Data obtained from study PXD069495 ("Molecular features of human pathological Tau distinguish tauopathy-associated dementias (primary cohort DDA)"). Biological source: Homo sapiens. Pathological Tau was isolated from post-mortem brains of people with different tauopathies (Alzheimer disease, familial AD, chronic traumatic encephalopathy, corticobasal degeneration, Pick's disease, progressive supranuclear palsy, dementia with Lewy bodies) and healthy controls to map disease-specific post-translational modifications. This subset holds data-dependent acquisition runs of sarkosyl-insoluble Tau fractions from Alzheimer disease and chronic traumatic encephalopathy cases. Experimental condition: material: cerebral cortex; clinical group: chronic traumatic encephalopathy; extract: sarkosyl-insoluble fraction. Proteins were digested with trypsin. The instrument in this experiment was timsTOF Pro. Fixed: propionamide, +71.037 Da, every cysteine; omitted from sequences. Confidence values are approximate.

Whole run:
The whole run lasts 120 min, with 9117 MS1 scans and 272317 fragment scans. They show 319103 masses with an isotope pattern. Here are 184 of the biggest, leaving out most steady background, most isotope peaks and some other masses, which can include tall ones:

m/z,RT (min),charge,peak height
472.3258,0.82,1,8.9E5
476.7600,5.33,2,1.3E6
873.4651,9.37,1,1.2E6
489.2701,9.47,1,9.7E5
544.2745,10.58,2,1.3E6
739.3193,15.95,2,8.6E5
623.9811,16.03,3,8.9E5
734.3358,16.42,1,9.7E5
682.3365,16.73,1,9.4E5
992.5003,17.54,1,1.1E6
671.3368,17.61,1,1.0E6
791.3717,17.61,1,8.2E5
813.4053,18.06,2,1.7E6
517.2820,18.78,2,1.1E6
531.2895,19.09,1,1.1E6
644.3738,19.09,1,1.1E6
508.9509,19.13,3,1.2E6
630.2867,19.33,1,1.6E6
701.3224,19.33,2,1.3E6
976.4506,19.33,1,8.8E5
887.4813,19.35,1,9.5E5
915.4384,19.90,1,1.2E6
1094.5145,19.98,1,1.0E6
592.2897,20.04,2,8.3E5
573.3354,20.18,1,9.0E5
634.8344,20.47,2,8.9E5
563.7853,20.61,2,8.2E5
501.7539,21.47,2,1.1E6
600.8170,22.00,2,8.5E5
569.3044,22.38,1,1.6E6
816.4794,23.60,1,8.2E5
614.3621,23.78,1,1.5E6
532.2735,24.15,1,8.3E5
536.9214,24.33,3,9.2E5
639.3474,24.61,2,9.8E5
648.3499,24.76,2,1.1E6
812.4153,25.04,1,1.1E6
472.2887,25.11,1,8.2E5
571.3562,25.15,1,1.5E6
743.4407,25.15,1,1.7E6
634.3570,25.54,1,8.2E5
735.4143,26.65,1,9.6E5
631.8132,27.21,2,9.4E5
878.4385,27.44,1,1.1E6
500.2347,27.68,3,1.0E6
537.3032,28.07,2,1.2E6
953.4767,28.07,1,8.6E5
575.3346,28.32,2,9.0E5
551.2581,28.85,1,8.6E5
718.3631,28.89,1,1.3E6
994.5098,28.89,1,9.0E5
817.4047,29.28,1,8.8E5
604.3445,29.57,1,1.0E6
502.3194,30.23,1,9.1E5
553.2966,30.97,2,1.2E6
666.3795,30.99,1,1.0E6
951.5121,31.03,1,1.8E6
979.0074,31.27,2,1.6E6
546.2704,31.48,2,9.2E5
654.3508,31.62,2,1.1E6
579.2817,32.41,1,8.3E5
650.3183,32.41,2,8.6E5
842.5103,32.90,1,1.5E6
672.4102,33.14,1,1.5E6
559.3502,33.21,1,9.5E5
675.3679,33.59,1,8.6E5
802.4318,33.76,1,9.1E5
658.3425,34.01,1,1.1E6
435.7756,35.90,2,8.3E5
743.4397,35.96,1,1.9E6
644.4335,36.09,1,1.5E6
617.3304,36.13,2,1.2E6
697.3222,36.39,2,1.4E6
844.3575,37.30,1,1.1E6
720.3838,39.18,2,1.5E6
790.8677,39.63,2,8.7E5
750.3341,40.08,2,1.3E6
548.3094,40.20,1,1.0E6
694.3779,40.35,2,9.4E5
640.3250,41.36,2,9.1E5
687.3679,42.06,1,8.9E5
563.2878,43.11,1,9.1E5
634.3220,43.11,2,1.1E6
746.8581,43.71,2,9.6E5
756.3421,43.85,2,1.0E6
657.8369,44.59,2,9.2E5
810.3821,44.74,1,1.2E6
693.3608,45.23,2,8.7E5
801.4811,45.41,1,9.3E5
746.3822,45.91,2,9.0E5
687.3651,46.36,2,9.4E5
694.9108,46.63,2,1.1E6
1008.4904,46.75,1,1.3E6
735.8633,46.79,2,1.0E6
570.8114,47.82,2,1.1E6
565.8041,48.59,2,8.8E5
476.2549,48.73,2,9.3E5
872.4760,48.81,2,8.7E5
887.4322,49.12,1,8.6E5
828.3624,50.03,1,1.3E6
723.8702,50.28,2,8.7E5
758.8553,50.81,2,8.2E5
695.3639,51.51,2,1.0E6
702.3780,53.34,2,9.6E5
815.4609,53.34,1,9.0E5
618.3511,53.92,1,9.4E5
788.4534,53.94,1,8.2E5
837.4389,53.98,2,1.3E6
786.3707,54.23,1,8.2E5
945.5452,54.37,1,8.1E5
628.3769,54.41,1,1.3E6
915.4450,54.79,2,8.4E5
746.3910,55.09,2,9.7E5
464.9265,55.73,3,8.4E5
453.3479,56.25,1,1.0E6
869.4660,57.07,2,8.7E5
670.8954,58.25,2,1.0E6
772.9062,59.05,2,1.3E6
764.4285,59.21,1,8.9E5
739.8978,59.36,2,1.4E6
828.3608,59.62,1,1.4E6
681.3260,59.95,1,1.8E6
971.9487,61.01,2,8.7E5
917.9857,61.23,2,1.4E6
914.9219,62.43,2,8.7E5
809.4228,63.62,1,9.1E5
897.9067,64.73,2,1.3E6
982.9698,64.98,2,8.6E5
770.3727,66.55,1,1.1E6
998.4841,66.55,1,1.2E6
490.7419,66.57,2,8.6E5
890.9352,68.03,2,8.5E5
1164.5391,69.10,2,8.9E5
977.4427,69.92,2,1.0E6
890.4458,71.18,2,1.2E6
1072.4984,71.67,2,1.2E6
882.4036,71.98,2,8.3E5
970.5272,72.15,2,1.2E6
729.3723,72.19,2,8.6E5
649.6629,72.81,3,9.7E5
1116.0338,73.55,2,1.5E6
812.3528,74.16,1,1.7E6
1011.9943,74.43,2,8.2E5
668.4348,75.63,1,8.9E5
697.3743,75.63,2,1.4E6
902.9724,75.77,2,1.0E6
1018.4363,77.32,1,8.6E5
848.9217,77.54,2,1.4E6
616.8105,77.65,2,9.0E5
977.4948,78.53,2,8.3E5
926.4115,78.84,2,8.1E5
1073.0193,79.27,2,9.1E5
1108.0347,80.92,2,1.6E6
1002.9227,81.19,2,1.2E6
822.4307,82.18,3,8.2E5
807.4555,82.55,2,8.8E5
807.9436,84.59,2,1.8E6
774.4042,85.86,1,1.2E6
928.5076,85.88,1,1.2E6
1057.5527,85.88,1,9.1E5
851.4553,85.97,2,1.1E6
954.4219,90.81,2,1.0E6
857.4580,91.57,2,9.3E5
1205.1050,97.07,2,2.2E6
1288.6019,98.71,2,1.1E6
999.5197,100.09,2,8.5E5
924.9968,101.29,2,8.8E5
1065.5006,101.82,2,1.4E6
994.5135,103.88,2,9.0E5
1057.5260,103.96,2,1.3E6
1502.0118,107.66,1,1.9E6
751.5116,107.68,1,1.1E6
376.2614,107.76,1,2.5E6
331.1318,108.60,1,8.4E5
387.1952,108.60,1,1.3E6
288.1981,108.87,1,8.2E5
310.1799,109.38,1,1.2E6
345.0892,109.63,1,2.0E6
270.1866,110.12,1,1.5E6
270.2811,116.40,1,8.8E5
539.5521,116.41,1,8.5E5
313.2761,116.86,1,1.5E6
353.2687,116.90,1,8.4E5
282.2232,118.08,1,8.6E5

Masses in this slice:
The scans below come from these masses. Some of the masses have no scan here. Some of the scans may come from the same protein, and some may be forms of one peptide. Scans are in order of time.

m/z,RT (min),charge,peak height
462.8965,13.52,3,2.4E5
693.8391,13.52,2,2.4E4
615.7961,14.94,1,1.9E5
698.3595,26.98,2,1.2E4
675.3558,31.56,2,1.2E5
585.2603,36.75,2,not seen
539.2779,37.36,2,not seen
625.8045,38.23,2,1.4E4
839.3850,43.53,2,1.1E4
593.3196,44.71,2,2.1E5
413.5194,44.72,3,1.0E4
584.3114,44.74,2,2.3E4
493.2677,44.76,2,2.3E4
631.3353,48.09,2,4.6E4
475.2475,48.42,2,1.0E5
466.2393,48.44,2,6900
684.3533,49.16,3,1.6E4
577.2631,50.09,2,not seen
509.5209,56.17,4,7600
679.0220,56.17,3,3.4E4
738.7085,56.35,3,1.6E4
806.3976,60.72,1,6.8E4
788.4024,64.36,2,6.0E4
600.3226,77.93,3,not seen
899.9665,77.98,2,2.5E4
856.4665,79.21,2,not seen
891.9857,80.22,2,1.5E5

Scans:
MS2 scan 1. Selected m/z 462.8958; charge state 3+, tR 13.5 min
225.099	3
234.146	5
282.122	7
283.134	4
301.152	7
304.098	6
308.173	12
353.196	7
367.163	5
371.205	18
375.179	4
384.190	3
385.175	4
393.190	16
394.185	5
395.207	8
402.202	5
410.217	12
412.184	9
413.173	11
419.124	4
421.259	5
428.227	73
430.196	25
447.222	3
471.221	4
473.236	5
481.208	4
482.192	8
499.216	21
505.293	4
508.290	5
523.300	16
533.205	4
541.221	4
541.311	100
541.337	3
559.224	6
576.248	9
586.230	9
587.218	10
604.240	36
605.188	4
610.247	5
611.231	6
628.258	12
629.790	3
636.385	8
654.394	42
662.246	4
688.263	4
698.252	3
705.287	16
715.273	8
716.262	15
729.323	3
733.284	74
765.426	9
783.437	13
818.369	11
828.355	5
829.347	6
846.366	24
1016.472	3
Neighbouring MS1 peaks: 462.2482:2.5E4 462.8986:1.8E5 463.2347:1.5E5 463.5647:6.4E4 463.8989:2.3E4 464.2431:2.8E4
Putative IDs:
1) KGDECELLGHSK 99%
Assignments: 225.099 internal HS | 234.146 y2 | 282.122 internal GHS | 301.152 b3 | 304.098 internal EC | 308.173 internal LGH | 353.196 y3-H2O | 371.205 y3 | 395.207 internal LGHS | 402.202 a4 | 410.217 y4-H2O | 412.184 b4-H2O | 413.173 b4-NH3 | 419.124 internal DEC | 421.259 internal LLGH | 428.227 y4 | 430.196 b4 | 471.221 b8-H2O²⁺ | 523.300 y5-H2O | 541.311 y5 | 576.248 a5 | 586.230 b5-H2O | 587.218 b5-NH3 | 604.240 b5 | 629.790 y11²⁺ | 636.385 y6-H2O | 654.394 y6 | 705.287 a6 | 715.273 b6-H2O | 716.262 b6-NH3 | 733.284 b6 | 765.426 y7-H2O | 783.437 y7 | 818.369 a7 | 828.355 b7-H2O | 829.347 b7-NH3 | 846.366 b7 | 1016.472 b9

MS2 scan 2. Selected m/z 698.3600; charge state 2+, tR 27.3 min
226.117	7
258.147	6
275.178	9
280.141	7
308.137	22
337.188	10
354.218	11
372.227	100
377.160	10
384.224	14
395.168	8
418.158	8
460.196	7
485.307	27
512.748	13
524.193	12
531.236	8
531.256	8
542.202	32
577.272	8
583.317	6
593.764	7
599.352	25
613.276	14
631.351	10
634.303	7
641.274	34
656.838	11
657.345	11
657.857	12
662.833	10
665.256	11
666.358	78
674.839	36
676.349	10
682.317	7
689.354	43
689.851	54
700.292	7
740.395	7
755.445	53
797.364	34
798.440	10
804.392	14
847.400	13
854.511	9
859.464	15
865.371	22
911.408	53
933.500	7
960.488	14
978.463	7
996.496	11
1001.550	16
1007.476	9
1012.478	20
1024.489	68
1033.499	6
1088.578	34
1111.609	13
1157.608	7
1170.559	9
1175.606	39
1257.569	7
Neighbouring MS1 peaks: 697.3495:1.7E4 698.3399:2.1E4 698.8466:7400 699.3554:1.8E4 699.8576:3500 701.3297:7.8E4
Putative IDs:
1) AHSS(+27.99)MVGVNLPQK 20%
2) AHS(+27.99)SMVGVNLPQK 10%
3) something else 70%
The site of the modification is ambiguous.
Assignments (top candidate): 226.117 internal PQ | 258.147 y2-NH3 | 372.227 y3 | 384.224 internal GVNL | 485.307 y4 | 512.748 b10²⁺ | 524.193 b5-H2O | 542.202 b5 | 599.352 y5 | 613.276 a6 | 641.274 b6 | 662.833 y12²⁺ | 689.354 precursor-H2O²⁺ | 689.851 precursor-NH3²⁺ | 755.445 y7 | 797.364 b8 | 854.511 y8 | 911.408 b9 | 996.496 a10 | 1007.476 b10-NH3 | 1024.489 b10

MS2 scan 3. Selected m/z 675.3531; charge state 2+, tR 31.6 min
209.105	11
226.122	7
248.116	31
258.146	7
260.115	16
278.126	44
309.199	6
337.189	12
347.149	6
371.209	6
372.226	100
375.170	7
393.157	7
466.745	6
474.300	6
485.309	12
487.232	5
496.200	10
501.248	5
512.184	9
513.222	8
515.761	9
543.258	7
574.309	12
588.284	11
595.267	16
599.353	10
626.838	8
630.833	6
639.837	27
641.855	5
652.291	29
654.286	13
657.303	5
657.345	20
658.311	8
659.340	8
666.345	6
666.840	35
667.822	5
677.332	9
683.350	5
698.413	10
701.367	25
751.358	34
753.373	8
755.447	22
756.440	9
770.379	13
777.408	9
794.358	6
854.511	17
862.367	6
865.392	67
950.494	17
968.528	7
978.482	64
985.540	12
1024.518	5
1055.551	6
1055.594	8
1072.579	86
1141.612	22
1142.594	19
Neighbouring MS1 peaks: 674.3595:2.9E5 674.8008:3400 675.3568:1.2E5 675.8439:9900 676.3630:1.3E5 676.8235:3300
Putative IDs:
1) AHS(-18.01)SMVGVNLPQK 90%
Assignments: 209.105 b2 | 258.146 y2-NH3 | 260.115 b3-H2O | 278.126 b3 | 347.149 b4-H2O | 372.226 y3 | 375.170 internal SMVG | 485.309 y4 | 496.200 b5 | 595.267 b6 | 599.353 y5 | 630.833 y12-H2O²⁺ | 639.837 y12²⁺ | 652.291 b7 | 666.345 precursor-H2O²⁺ | 666.840 precursor-NH3²⁺ | 698.413 y6 | 751.358 b8 | 755.447 y7 | 854.511 y8 | 865.392 b9 | 950.494 a10 | 968.528 y9-NH3 | 978.482 b10 | 985.540 y9 | 1055.551 y10-NH3 | 1072.579 y10 | 1141.612 y11

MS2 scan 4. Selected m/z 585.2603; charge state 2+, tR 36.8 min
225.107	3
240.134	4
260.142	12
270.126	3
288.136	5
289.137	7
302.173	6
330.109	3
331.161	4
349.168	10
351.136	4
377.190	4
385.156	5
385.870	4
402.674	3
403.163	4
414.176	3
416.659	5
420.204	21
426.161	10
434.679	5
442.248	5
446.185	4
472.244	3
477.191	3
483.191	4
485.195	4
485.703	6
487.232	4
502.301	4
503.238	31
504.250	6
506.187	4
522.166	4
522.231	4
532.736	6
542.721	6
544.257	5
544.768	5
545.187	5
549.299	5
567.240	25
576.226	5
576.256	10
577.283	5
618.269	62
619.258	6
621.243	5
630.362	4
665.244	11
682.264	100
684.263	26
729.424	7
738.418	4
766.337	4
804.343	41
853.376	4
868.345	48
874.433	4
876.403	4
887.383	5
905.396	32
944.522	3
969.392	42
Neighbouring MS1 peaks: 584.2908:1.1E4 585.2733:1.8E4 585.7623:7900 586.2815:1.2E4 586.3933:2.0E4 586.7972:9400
Putative IDs:
1) SLTWDM(+15.99)ACR 99%
Assignments: 260.142 internal TW-CO | 270.126 internal TW-H2O | 288.136 internal TW | 302.173 b3 | 349.168 y2 | 385.156 internal TWD-H2O | 403.163 internal TWD | 420.204 y3 | 426.161 y6-NH3²⁺ | 434.679 y6²⁺ | 485.195 y7²⁺ | 503.238 y4-CH4SO | 532.736 y8-H2O²⁺ | 567.240 y4 | 576.256 precursor-H2O²⁺ | 618.269 y5-CH4SO | 665.244 y5-NH3 | 682.264 y5 | 868.345 y6 | 905.396 y7-CH4SO | 969.392 y7

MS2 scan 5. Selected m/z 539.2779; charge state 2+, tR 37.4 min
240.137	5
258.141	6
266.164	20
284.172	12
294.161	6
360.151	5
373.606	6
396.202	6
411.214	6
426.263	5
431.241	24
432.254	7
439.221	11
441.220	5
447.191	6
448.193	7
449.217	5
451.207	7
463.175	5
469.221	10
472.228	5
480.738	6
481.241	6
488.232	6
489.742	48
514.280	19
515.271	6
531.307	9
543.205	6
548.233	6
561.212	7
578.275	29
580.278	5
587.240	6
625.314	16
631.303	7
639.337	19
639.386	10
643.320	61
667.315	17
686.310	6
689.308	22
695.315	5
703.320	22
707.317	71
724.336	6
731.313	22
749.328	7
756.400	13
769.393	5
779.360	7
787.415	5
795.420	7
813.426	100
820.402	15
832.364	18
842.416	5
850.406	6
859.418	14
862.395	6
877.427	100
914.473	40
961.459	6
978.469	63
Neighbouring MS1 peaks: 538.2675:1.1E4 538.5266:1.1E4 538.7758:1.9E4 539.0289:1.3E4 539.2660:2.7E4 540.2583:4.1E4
Putative IDs:
1) VTGIEM(+15.99)FHK 99%
Assignments: 240.137 b3-H2O | 258.141 b3 | 266.164 y2-H2O | 284.172 y2 | 431.241 y3 | 439.221 y7²⁺ | 447.191 internal GIEM(+15.99) | 480.738 y8-H2O²⁺ | 481.241 y8-H2O²⁺ 13C | 489.742 y8²⁺ | 514.280 y4-CH4SO | 561.212 internal EM(+15.99)FH | 578.275 y4 | 643.320 y5-CH4SO | 689.308 y5-H2O | 707.317 y5 | 756.400 y6-CH4SO | 813.426 y7-CH4SO | 820.402 y6 | 859.418 y7-H2O | 877.427 y7 | 914.473 y8-CH4SO | 961.459 y8-NH3 | 978.469 y8

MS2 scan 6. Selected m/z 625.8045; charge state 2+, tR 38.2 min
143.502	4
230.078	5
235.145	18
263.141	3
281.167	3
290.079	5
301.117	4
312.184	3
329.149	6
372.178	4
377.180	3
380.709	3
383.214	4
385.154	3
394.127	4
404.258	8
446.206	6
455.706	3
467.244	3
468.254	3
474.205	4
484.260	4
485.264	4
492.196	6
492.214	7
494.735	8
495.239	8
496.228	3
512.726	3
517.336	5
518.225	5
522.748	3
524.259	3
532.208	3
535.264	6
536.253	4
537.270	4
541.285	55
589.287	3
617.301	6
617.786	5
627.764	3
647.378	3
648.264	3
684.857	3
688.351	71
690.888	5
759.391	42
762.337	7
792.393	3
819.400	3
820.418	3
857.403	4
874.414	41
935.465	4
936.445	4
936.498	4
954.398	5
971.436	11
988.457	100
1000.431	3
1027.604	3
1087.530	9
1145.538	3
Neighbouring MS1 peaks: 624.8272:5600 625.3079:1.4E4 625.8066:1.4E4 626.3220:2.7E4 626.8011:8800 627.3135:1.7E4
Putative IDs:
1) YVNDAFGTAHR 99%
Assignments: 230.078 internal ND | 235.145 a2 | 263.141 b2 | 301.117 internal NDA | 312.184 y2 | 377.180 b3 | 383.214 y3 | 467.244 y4-NH3 | 474.205 b4-H2O | 484.260 y4 | 492.214 b4 | 494.735 y9²⁺ | 495.239 y9²⁺ 13C | 524.259 y5-NH3 | 535.264 y10-H2O²⁺ | 541.285 y5 | 688.351 y6 | 759.391 y7 | 857.403 y8-NH3 | 874.414 y8 | 971.436 y9-NH3 | 988.457 y9 | 1087.530 y10

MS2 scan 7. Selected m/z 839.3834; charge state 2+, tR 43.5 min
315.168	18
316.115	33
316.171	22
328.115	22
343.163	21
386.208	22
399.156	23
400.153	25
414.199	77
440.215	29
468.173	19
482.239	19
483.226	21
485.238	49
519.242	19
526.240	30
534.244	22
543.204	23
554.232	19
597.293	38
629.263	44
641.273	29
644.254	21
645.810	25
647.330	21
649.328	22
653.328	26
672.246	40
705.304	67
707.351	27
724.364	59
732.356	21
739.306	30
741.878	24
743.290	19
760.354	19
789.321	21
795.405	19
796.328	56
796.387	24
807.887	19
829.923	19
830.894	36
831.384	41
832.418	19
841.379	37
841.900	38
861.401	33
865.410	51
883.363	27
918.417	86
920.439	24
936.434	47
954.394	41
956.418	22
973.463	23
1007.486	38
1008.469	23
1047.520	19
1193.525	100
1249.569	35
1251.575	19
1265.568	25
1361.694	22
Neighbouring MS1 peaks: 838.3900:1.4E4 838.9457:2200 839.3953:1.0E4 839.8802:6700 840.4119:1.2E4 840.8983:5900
Putative IDs:
1) EGEIAM(+15.99)LGGVGEENEK 90%
Assignments: 316.115 b3 | 519.242 y4 | 629.263 b6-H2O | 705.304 y6 | 732.356 a7 | 760.354 b7 | 861.401 y8 | 918.417 y9 | 973.463 b10 | 1249.569 y12

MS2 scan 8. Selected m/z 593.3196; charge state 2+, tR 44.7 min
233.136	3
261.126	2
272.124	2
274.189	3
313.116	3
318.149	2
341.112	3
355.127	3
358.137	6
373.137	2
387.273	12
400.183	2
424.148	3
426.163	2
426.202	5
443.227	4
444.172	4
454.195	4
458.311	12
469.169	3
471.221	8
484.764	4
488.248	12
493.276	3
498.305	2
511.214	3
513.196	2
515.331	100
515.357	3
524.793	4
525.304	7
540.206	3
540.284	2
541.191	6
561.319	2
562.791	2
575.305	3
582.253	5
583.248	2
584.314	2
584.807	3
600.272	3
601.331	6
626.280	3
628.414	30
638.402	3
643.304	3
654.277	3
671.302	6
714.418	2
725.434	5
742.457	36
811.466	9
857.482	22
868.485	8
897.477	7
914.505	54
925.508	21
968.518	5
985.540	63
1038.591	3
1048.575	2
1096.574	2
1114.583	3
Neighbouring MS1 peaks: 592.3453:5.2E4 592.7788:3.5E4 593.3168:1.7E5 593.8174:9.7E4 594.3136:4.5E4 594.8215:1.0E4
Putative IDs:
1) AEAGDNLGALVR 99%
Assignments: 272.124 b3 | 274.189 y2 | 358.137 internal AGDN | 373.137 internal EAGD | 387.273 y3 | 400.183 internal GDNL | 426.163 b5-H2O | 444.172 b5 | 458.311 y4 | 484.764 y10-NH3²⁺ | 493.276 y10²⁺ | 498.305 y5-NH3 | 515.331 y5 | 540.206 b6-H2O | 541.191 b6-NH3 | 584.314 precursor-H2O²⁺ | 584.807 precursor-NH3²⁺ | 628.414 y6 | 643.304 a7 | 654.277 b7-NH3 | 671.302 b7 | 725.434 y7-NH3 | 742.457 y7 | 857.482 y8 | 897.477 y9-NH3 | 914.505 y9 | 968.518 y10-NH3 | 985.540 y10 | 1096.574 y11-H2O | 1114.583 y11
Probable second peptide in the scan: M(+15.99)IGGPILPSER (2+), giving 261.126 b2 | 318.149 b3 | 488.248 y4 | 601.331 y5 | 714.418 y6 | 811.466 y7 | 868.485 y8 | 925.508 y9 | 1038.591 y10

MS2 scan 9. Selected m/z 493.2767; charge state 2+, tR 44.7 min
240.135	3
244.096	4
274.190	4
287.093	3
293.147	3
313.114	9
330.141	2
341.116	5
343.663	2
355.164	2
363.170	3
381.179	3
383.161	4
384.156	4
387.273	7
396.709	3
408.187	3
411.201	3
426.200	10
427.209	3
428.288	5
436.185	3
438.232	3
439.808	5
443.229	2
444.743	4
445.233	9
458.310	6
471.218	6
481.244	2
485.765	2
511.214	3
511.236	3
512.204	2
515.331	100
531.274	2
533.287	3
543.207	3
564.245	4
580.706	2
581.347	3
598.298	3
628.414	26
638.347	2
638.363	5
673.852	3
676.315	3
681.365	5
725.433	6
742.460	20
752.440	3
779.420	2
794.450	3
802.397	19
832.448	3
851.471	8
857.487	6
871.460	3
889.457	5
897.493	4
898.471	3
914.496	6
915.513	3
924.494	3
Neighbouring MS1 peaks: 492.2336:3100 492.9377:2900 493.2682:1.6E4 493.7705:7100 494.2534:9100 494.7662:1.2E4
Compared with scan 8, this peptide measures about 200.09 Da lighter. The peaks in common include that scan's y2, y3, y4, y5, y6, y7, y8 and y9. Shifted by that mass: scan 8's b7 to 471.218 (b5 here).
Putative IDs:
1) AGDNLGALVR 99%
Assignments: 244.096 b3 | 274.190 y2 | 341.116 b4-NH3 | 387.273 y3 | 443.229 a5 | 458.310 y4 | 471.218 b5 | 511.214 b6-NH3 | 515.331 y5 | 628.414 y6 | 725.433 y7-NH3 | 742.460 y7 | 857.487 y8 | 897.493 y9-NH3 | 914.496 y9

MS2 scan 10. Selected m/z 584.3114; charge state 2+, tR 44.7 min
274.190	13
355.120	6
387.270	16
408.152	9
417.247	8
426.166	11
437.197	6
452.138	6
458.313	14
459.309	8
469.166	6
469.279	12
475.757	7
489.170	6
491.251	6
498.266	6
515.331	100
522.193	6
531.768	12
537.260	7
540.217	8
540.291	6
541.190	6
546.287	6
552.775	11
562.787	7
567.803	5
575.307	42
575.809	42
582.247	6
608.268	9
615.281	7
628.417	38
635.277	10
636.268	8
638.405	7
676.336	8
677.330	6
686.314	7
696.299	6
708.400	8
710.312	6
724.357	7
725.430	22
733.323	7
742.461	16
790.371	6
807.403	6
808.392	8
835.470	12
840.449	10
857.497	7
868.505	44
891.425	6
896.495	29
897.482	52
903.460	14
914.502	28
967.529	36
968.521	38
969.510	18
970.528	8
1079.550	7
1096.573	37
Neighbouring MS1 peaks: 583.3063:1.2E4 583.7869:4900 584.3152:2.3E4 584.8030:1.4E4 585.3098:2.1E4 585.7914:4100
Putative IDs: unknown

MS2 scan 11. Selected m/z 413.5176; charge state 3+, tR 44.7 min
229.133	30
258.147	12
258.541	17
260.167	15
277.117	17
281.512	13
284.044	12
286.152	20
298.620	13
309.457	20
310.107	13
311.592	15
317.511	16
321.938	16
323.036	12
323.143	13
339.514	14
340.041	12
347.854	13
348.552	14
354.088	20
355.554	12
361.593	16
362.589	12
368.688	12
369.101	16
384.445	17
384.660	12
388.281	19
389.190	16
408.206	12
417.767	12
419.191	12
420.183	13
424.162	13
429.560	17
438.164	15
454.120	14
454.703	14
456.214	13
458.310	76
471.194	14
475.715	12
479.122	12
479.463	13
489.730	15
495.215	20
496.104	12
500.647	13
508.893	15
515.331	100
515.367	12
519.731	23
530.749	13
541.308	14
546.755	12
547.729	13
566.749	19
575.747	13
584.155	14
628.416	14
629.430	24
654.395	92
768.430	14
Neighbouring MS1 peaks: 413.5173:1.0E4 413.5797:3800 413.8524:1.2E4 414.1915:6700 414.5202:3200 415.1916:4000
Putative IDs:
1) AEAGDNLGALVR, carrying an iron(III) ion in place of three protons (+52.911 Da) at an undetermined site 40%
2) something else 60%
Assignments: 323.143 y9³⁺ | 458.310 y4 | 515.331 y5 | 519.731 y10²⁺ | 575.747 y11-NH3²⁺ | 628.416 y6

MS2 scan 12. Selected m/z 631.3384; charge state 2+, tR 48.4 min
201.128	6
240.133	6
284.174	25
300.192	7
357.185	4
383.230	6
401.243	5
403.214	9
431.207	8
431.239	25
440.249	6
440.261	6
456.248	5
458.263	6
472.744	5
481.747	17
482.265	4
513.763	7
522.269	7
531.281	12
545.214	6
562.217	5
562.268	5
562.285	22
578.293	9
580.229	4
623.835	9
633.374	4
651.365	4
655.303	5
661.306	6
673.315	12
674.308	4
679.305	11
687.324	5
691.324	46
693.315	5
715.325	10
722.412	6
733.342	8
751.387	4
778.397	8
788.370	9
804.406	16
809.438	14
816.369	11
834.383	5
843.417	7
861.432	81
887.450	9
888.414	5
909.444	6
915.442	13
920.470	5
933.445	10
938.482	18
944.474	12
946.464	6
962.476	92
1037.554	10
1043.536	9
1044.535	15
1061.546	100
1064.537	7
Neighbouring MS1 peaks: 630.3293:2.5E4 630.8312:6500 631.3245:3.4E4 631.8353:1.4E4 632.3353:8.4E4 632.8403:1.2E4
Against scan 5, this peptide measures about 184.12 Da heavier. Recurring here: scan 5's y2 and y3. Moved by the same mass, divided by the ion's charge: scan 5's y7 to 1061.546 (y9 here), y7²⁺ to 531.281 (y9²⁺ here).
Putative IDs:
1) TVVTGIEMFHK 99%
Assignments: 284.174 y2 | 300.192 b3 | 383.230 b4-H2O | 401.243 b4 | 431.239 y3 | 440.249 b5-H2O | 458.263 b5 | 472.744 y8-H2O²⁺ | 481.747 y8²⁺ | 522.269 y9-H2O²⁺ | 531.281 y9²⁺ | 562.285 y4 | 673.315 y5-H2O | 674.308 y5-NH3 | 691.324 y5 | 804.406 y6 | 843.417 y7-H2O | 861.432 y7 | 944.474 y8-H2O | 962.476 y8 | 1043.536 y9-H2O | 1044.535 y9-NH3 | 1061.546 y9

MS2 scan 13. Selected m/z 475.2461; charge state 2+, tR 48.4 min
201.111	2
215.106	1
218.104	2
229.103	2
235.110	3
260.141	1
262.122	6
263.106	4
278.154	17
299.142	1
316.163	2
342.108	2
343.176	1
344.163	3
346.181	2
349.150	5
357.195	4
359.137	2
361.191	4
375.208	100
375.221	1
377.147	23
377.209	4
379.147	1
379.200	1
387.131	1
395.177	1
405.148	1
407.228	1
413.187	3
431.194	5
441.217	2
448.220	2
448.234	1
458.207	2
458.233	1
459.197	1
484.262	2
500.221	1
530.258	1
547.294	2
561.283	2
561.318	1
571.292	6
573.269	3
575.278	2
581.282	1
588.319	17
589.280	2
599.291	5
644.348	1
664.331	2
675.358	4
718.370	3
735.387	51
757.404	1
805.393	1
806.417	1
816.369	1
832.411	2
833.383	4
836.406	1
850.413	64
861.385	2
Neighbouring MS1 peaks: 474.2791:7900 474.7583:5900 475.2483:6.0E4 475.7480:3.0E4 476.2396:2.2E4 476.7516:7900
Putative IDs:
1) VDFNVPMK 99%
Assignments: 215.106 b2 | 229.103 internal PM | 235.110 internal DF-CO | 260.141 y2-H2O | 262.122 internal FN | 263.106 internal DF | 278.154 y2 | 344.163 b3-H2O | 357.195 y3-H2O | 361.191 internal FNV | 375.208 y3 | 377.147 internal DFN | 458.207 b4-H2O | 571.292 y5-NH3 | 575.278 b5 | 588.319 y5 | 735.387 y6 | 832.411 y7-H2O | 833.383 y7-NH3 | 850.413 y7

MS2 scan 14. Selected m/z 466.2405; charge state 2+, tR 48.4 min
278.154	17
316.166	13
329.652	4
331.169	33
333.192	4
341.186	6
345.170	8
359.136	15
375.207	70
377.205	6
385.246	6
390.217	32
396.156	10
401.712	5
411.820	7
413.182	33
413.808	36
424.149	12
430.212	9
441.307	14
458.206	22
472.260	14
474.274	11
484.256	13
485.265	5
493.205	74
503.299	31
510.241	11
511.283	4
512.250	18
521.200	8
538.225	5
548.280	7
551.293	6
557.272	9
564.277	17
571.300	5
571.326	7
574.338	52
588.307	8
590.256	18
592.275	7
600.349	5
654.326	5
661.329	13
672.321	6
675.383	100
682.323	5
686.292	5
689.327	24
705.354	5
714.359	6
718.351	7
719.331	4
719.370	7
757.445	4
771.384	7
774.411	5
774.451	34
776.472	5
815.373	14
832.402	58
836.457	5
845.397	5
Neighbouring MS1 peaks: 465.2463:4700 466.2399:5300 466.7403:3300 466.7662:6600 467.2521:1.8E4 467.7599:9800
Relative to scan 13, the neutral mass is about 18.01 Da lighter. The peaks in common include that scan's y2 and y3. Shifted by that mass: that scan's b5 to 557.272, y7 to 832.402.
Putative IDs:
1) VD(-18.01)FNVPMK 90%
Assignments: 278.154 y2 | 316.166 a3 | 359.136 internal D(-18.01)FN | 375.207 y3 | 430.212 a4 | 458.206 b4 | 474.274 y4 | 557.272 b5 | 571.300 y5-NH3 | 654.326 b6 | 718.351 y6-NH3 | 815.373 y7-NH3 | 832.402 y7

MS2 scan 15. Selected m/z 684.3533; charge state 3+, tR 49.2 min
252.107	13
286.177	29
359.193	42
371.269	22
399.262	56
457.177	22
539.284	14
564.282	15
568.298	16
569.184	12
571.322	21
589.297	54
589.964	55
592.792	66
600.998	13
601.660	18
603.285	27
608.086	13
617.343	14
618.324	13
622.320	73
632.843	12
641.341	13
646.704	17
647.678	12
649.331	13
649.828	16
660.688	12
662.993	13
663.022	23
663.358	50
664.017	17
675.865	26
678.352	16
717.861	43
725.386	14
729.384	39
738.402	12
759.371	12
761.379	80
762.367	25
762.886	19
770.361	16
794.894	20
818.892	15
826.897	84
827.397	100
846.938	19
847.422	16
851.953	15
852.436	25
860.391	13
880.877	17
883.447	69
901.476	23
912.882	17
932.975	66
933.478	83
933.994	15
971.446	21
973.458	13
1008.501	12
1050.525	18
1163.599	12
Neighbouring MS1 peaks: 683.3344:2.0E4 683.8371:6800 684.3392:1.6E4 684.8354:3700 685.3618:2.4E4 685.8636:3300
Putative IDs:
1) SVVLMSHLGRPDGVPM(+15.99)PDK 99%
Assignments: 286.177 b3 | 359.193 y3 | 371.269 a4 | 399.262 b4 | 457.177 internal PM(+15.99)PD | 539.284 y5-CH4SO | 564.282 y10²⁺ | 589.297 y16³⁺ | 592.792 y11²⁺ | 603.285 y5 | 617.343 b6 | 622.320 y17³⁺ | 649.331 y12²⁺ | 649.828 y12²⁺ 13C | 663.022 precursor-CH4SO³⁺ | 663.358 precursor-CH4SO³⁺ 13C | 678.352 precursor-H2O³⁺ | 717.861 y13²⁺ | 729.384 y14-CH4SO²⁺ | 759.371 y7 | 761.379 y14²⁺ | 826.897 y15²⁺ | 827.397 y15²⁺ 13C | 846.938 b16²⁺ | 883.447 y16²⁺ | 932.975 y17²⁺ | 933.478 y17²⁺ 13C | 971.446 y9

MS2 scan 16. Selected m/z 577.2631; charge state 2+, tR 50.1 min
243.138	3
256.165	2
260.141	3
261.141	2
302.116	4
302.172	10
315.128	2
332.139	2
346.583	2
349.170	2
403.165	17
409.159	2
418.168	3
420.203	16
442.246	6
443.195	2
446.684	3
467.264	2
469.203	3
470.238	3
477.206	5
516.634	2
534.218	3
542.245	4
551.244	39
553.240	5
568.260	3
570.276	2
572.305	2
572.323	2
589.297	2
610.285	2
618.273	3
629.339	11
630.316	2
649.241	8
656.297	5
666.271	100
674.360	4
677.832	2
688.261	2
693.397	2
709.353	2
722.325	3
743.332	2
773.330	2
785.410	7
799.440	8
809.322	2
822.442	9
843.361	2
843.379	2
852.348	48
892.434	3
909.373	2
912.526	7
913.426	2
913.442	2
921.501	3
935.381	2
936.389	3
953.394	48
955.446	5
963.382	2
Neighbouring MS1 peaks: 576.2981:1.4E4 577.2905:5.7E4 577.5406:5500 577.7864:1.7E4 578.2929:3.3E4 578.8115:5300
Against scan 4, the neutral mass is about 15.99 Da lighter. Shared peaks include scan 4's b3, y2 and y3. Shifted by that mass, divided by the ion's charge: scan 4's y4 to 551.244, y5 to 666.271, y6 to 852.348, y7 to 953.394, y7²⁺ to 477.206.
Putative IDs:
1) SLTWDMACR 99%
Assignments: 302.116 internal WD | 302.172 b3 | 332.139 y2-NH3 | 349.170 y2 | 418.168 y6-NH3²⁺ | 420.203 y3 | 470.238 b4-H2O | 477.206 y7²⁺ | 534.218 y4-NH3 | 551.244 y4 | 568.260 precursor-H2O²⁺ | 649.241 y5-NH3 | 666.271 y5 | 852.348 y6 | 935.381 y7-H2O | 953.394 y7

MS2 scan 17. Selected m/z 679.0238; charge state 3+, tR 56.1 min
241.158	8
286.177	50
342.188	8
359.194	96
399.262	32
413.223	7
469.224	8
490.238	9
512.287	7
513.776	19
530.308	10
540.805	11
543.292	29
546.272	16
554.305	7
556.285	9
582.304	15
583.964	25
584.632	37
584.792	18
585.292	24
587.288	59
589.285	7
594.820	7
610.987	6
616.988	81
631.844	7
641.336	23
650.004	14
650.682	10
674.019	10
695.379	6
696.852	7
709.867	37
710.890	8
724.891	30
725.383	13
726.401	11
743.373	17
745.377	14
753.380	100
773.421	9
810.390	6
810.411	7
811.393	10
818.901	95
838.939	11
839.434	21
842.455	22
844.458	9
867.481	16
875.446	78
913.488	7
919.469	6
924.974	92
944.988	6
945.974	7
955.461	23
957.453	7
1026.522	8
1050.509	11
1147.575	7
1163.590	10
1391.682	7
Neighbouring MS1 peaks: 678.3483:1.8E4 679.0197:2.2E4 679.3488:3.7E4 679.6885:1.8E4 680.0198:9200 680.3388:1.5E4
Compared with scan 15, the neutral mass is about 15.99 Da lighter. Shared peaks include scan 15's b3, b4 and y3. Shifted by that mass, divided by the ion's charge: scan 15's b16²⁺ to 838.939, y5 to 587.288, y7 to 743.373, y9 to 955.461, y10²⁺ to 556.285.
Putative IDs:
1) SVVLMSHLGRPDGVPMPDK 99%
Assignments: 286.177 b3 | 359.194 y3 | 399.262 b4 | 469.224 y9-H2O²⁺ | 490.238 y4 | 512.287 b5-H2O | 530.308 b5 | 540.805 b10²⁺ | 556.285 y10²⁺ | 583.964 y16³⁺ | 584.792 y11²⁺ | 585.292 y11²⁺ 13C | 587.288 y5 | 616.988 y17³⁺ | 641.336 y12²⁺ | 709.867 y13²⁺ | 724.891 b14²⁺ | 743.373 y7 | 753.380 y14²⁺ | 773.421 b15²⁺ | 810.390 y15-NH3²⁺ | 818.901 y15²⁺ | 838.939 b16²⁺ | 839.434 b16²⁺ 13C | 867.481 b8 | 875.446 y16²⁺ | 924.974 y17²⁺ | 944.988 b18²⁺ | 955.461 y9

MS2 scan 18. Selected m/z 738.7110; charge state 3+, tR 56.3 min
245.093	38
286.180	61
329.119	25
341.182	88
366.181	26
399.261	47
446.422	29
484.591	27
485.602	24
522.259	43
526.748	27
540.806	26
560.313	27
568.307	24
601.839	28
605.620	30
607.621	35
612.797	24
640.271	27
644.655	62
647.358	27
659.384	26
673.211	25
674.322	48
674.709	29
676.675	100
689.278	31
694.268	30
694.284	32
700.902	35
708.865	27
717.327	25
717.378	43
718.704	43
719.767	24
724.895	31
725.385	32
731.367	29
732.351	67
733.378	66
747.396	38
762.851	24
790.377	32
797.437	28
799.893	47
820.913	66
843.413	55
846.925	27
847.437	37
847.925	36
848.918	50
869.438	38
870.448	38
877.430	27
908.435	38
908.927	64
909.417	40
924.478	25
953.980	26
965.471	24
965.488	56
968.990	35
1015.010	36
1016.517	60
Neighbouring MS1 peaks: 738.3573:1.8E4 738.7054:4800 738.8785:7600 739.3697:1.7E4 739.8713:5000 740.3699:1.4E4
Against scan 15, this peptide measures about 163.07 Da heavier. Shared peaks include that scan's b3, b4 and b16²⁺. Moved by the same mass, divided by the ion's charge: that scan's y3 to 522.259 (y4 here), y11²⁺ to 674.322 (y12²⁺ here), y15²⁺ to 908.435 (y16²⁺ here), y17³⁺ to 676.675 (y18³⁺ here).
Putative IDs:
1) SVVLMSHLGRPDGVPM(+15.99)PDKY 55%
2) something else 45%
Assignments: 286.180 b3 | 399.261 b4 | 522.259 y4 | 540.806 b10²⁺ | 674.322 y12²⁺ | 676.675 y18³⁺ | 717.378 precursor-CH4SO³⁺ | 724.895 b14²⁺ | 790.377 y14-H2O²⁺ | 846.925 b16²⁺ | 908.435 y16²⁺

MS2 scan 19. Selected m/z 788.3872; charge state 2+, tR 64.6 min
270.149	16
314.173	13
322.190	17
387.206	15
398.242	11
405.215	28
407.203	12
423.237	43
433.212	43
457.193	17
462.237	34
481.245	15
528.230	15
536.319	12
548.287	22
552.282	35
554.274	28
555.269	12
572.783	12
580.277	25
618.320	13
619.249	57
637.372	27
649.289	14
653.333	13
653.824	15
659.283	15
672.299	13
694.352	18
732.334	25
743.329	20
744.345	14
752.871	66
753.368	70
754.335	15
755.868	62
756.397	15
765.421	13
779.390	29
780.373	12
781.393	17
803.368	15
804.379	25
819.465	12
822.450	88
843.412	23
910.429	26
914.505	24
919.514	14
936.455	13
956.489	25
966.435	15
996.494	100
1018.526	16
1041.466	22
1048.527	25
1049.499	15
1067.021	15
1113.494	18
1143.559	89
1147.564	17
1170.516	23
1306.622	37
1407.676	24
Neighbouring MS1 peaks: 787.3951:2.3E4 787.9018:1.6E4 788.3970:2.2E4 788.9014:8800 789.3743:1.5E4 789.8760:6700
Putative IDs:
1) APTYFCGQTLTFR 99%
Assignments: 270.149 b3 | 322.190 y2 | 405.215 a4 | 423.237 y3 | 433.212 b4 | 536.319 y4 | 552.282 a5 | 580.277 b5 | 637.372 y5 | 653.824 y10²⁺ | 744.345 y12-NH3²⁺ | 752.871 y12²⁺ | 753.368 y12²⁺ 13C | 754.335 b6 | 765.421 y6 | 779.390 precursor-H2O²⁺ | 822.450 y7 | 996.494 y8 | 1143.559 y9 | 1306.622 y10 | 1407.676 y11

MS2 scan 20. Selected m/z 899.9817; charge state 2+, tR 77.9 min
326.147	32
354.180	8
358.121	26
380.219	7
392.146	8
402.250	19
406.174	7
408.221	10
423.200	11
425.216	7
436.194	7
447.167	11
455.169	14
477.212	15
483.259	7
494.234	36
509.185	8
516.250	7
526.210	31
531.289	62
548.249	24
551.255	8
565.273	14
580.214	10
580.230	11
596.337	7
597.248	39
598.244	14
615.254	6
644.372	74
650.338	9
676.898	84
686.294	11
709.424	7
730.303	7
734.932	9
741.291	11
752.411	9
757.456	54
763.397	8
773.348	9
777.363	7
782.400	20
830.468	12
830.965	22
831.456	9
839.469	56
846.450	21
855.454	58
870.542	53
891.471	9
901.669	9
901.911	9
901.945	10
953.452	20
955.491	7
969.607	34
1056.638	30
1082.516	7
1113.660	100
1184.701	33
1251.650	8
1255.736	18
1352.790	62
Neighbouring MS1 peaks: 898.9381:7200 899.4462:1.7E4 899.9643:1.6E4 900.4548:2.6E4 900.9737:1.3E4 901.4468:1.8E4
Putative IDs: none found

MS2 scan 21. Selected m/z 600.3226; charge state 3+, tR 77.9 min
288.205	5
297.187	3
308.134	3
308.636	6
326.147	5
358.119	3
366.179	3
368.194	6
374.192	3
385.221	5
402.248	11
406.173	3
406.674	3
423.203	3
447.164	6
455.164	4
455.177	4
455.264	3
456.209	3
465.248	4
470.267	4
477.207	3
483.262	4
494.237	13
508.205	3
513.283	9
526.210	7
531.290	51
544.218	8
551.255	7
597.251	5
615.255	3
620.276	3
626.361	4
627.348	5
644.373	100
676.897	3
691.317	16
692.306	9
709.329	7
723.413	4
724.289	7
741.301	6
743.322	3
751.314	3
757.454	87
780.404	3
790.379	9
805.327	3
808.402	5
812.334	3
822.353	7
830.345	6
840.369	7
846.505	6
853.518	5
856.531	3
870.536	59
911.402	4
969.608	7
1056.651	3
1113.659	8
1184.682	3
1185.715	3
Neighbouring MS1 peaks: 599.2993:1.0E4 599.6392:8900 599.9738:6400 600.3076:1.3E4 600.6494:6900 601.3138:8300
Putative IDs: no confident match

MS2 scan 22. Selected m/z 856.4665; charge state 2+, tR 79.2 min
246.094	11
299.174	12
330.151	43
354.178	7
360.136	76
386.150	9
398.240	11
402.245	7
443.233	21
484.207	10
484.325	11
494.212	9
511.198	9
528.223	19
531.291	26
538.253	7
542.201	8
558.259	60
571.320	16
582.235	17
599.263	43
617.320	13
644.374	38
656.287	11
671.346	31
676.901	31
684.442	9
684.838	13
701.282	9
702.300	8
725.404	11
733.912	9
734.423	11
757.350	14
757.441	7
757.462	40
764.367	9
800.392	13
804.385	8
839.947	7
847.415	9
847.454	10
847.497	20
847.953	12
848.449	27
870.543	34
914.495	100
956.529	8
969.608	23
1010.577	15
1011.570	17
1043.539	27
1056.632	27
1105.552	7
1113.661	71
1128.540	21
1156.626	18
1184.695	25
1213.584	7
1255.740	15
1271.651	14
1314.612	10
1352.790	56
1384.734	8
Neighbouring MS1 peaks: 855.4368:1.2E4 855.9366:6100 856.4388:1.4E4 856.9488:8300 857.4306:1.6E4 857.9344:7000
Putative IDs:
1) CANPAAGSVILLENLR 99%
Assignments: 246.094 b2 | 354.178 internal ANPA | 360.136 b3 | 402.245 y3 | 511.198 b5-NH3 | 528.223 b5 | 531.291 y4 | 582.235 b6-NH3 | 599.263 b6 | 644.374 y5 | 656.287 b7 | 676.901 y13²⁺ | 725.404 y14-NH3²⁺ | 733.912 y14²⁺ | 757.462 y6 | 847.454 precursor-H2O²⁺ | 847.953 precursor-NH3²⁺ | 870.543 y7 | 969.608 y8 | 1056.632 y9 | 1113.661 y10 | 1184.695 y11 | 1255.740 y12 | 1352.790 y13

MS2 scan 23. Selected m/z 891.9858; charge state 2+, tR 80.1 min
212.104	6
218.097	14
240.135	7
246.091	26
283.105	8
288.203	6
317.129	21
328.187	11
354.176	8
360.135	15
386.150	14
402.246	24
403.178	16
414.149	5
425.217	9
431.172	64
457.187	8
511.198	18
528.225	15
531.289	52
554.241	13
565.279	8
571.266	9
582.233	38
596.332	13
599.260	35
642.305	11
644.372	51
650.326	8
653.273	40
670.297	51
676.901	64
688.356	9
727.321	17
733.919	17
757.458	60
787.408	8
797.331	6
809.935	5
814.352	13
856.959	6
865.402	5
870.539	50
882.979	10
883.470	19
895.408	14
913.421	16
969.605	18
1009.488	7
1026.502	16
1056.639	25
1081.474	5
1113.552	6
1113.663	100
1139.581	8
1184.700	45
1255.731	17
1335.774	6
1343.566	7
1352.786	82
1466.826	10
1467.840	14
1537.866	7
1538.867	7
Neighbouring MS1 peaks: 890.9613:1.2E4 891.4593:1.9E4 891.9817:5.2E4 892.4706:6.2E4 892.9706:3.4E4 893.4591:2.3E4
Compared with scan 22, the neutral mass is about 71.04 Da heavier. The peaks in common include that scan's y8, y9, y10, y11, y12, y13, y13²⁺ and y14²⁺. Moved by the same mass: scan 22's b2 to 317.129 (b3 here), b3 to 431.172 (b4 here), b5 to 599.260 (b6 here), b6 to 670.297 (b7 here), b7 to 727.321 (b8 here).
Putative IDs:
1) ACANPAAGSVILLENLR 99%
Assignments: 212.104 internal NP | 218.097 a2 | 240.135 internal PAA | 246.091 b2 | 288.203 y2 | 317.129 b3 | 354.176 internal ANPA | 360.135 internal CAN | 402.246 y3 | 403.178 a4 | 414.149 b4-NH3 | 431.172 b4 | 457.187 internal CANP | 511.198 b5-NH3 | 528.225 b5 | 531.289 y4 | 571.266 a6 | 582.233 b6-NH3 | 599.260 b6 | 642.305 a7 | 644.372 y5 | 653.273 b7-NH3 | 670.297 b7 | 676.901 y13²⁺ | 727.321 b8 | 733.919 y14²⁺ | 757.458 y6 | 797.331 b9-NH3 | 814.352 b9 | 870.539 y7 | 882.979 precursor-H2O²⁺ | 883.470 precursor-NH3²⁺ | 895.408 b10-H2O | 913.421 b10 | 969.605 y8 | 1009.488 b11-NH3 | 1026.502 b11 | 1056.639 y9 | 1113.663 y10 | 1139.581 b12 | 1184.700 y11 | 1255.731 y12 | 1335.774 y13-NH3 | 1352.786 y13 | 1466.826 y14 | 1467.840 y14 13C | 1537.866 y15 | 1538.867 y15 13C
Probable second peptide in the scan: VIDIFDTDGNGEVDFK (2+), giving 328.187 b3 | 865.402 y8 | 1081.474 y10 | 1343.566 y12

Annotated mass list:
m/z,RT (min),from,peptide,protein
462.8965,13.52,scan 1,KGDECELLGHSK,TUFM
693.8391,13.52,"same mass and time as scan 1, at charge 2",KGDECELLGHSK,TUFM
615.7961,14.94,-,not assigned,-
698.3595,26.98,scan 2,AHSS(+27.99)MVGVNLPQK (only a guess),"PGK1, if the peptide is right"
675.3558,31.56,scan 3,AHS(-18.01)SMVGVNLPQK,PGK1
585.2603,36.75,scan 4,SLTWDM(+15.99)ACR,TUFM
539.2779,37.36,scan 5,VTGIEM(+15.99)FHK,TUFM
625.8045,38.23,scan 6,YVNDAFGTAHR,PGK1 (or a close relative)
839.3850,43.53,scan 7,EGEIAM(+15.99)LGGVGEENEK,CRLF3
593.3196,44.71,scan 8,AEAGDNLGALVR,TUFM
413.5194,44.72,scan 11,AEAGDNLGALVR with an iron(III) ion in place of three protons (+52.911 Da) (unlocalised) (only a guess),"TUFM, if the peptide is right"
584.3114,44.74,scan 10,not assigned,-
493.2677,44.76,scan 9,AGDNLGALVR,TUFM
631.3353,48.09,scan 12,TVVTGIEMFHK,TUFM
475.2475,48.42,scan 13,VDFNVPMK,PGK1 (or a close relative)
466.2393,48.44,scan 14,VD(-18.01)FNVPMK,PGK1 (or a close relative)
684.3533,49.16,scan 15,SVVLMSHLGRPDGVPM(+15.99)PDK,PGK1
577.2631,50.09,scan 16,SLTWDMACR,TUFM
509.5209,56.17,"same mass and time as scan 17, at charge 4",SVVLMSHLGRPDGVPMPDK,PGK1
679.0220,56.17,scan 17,SVVLMSHLGRPDGVPMPDK,PGK1
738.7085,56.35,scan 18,SVVLMSHLGRPDGVPM(+15.99)PDKY (uncertain),"PGK1, if the peptide is right"
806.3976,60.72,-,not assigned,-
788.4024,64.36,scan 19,APTYFCGQTLTFR,CRLF3
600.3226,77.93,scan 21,not assigned,-
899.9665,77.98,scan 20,not assigned,-
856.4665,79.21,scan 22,CANPAAGSVILLENLR,PGK1
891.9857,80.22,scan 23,ACANPAAGSVILLENLR,PGK1

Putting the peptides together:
- Scans 1, 4, 5, 8, 9, 12 and 16: 6 peptides of Elongation factor Tu, mitochondrial (TUFM, P49411). These scans cover residues 289-300, 304-314, 319-330 and 383-391 of its 455 residues. Scan 11 may belong here too.
- Scans 3, 6, 13, 14, 15, 17, 22 and 23: 6 peptides of Phosphoglycerate kinase 1 (PGK1, P00558). These scans cover residues 23-30, 57-75, 107-123 and 161-184 of its 417 residues. 2 of the peptides could also come from a close relative. Scans 2 and 18 may belong here too.
- Scans 7 and 19: 2 peptides of Cytokine receptor-like factor 3 (CRLF3, Q8IUI8). These scans cover residues 112-127 and 308-320 of its 442 residues.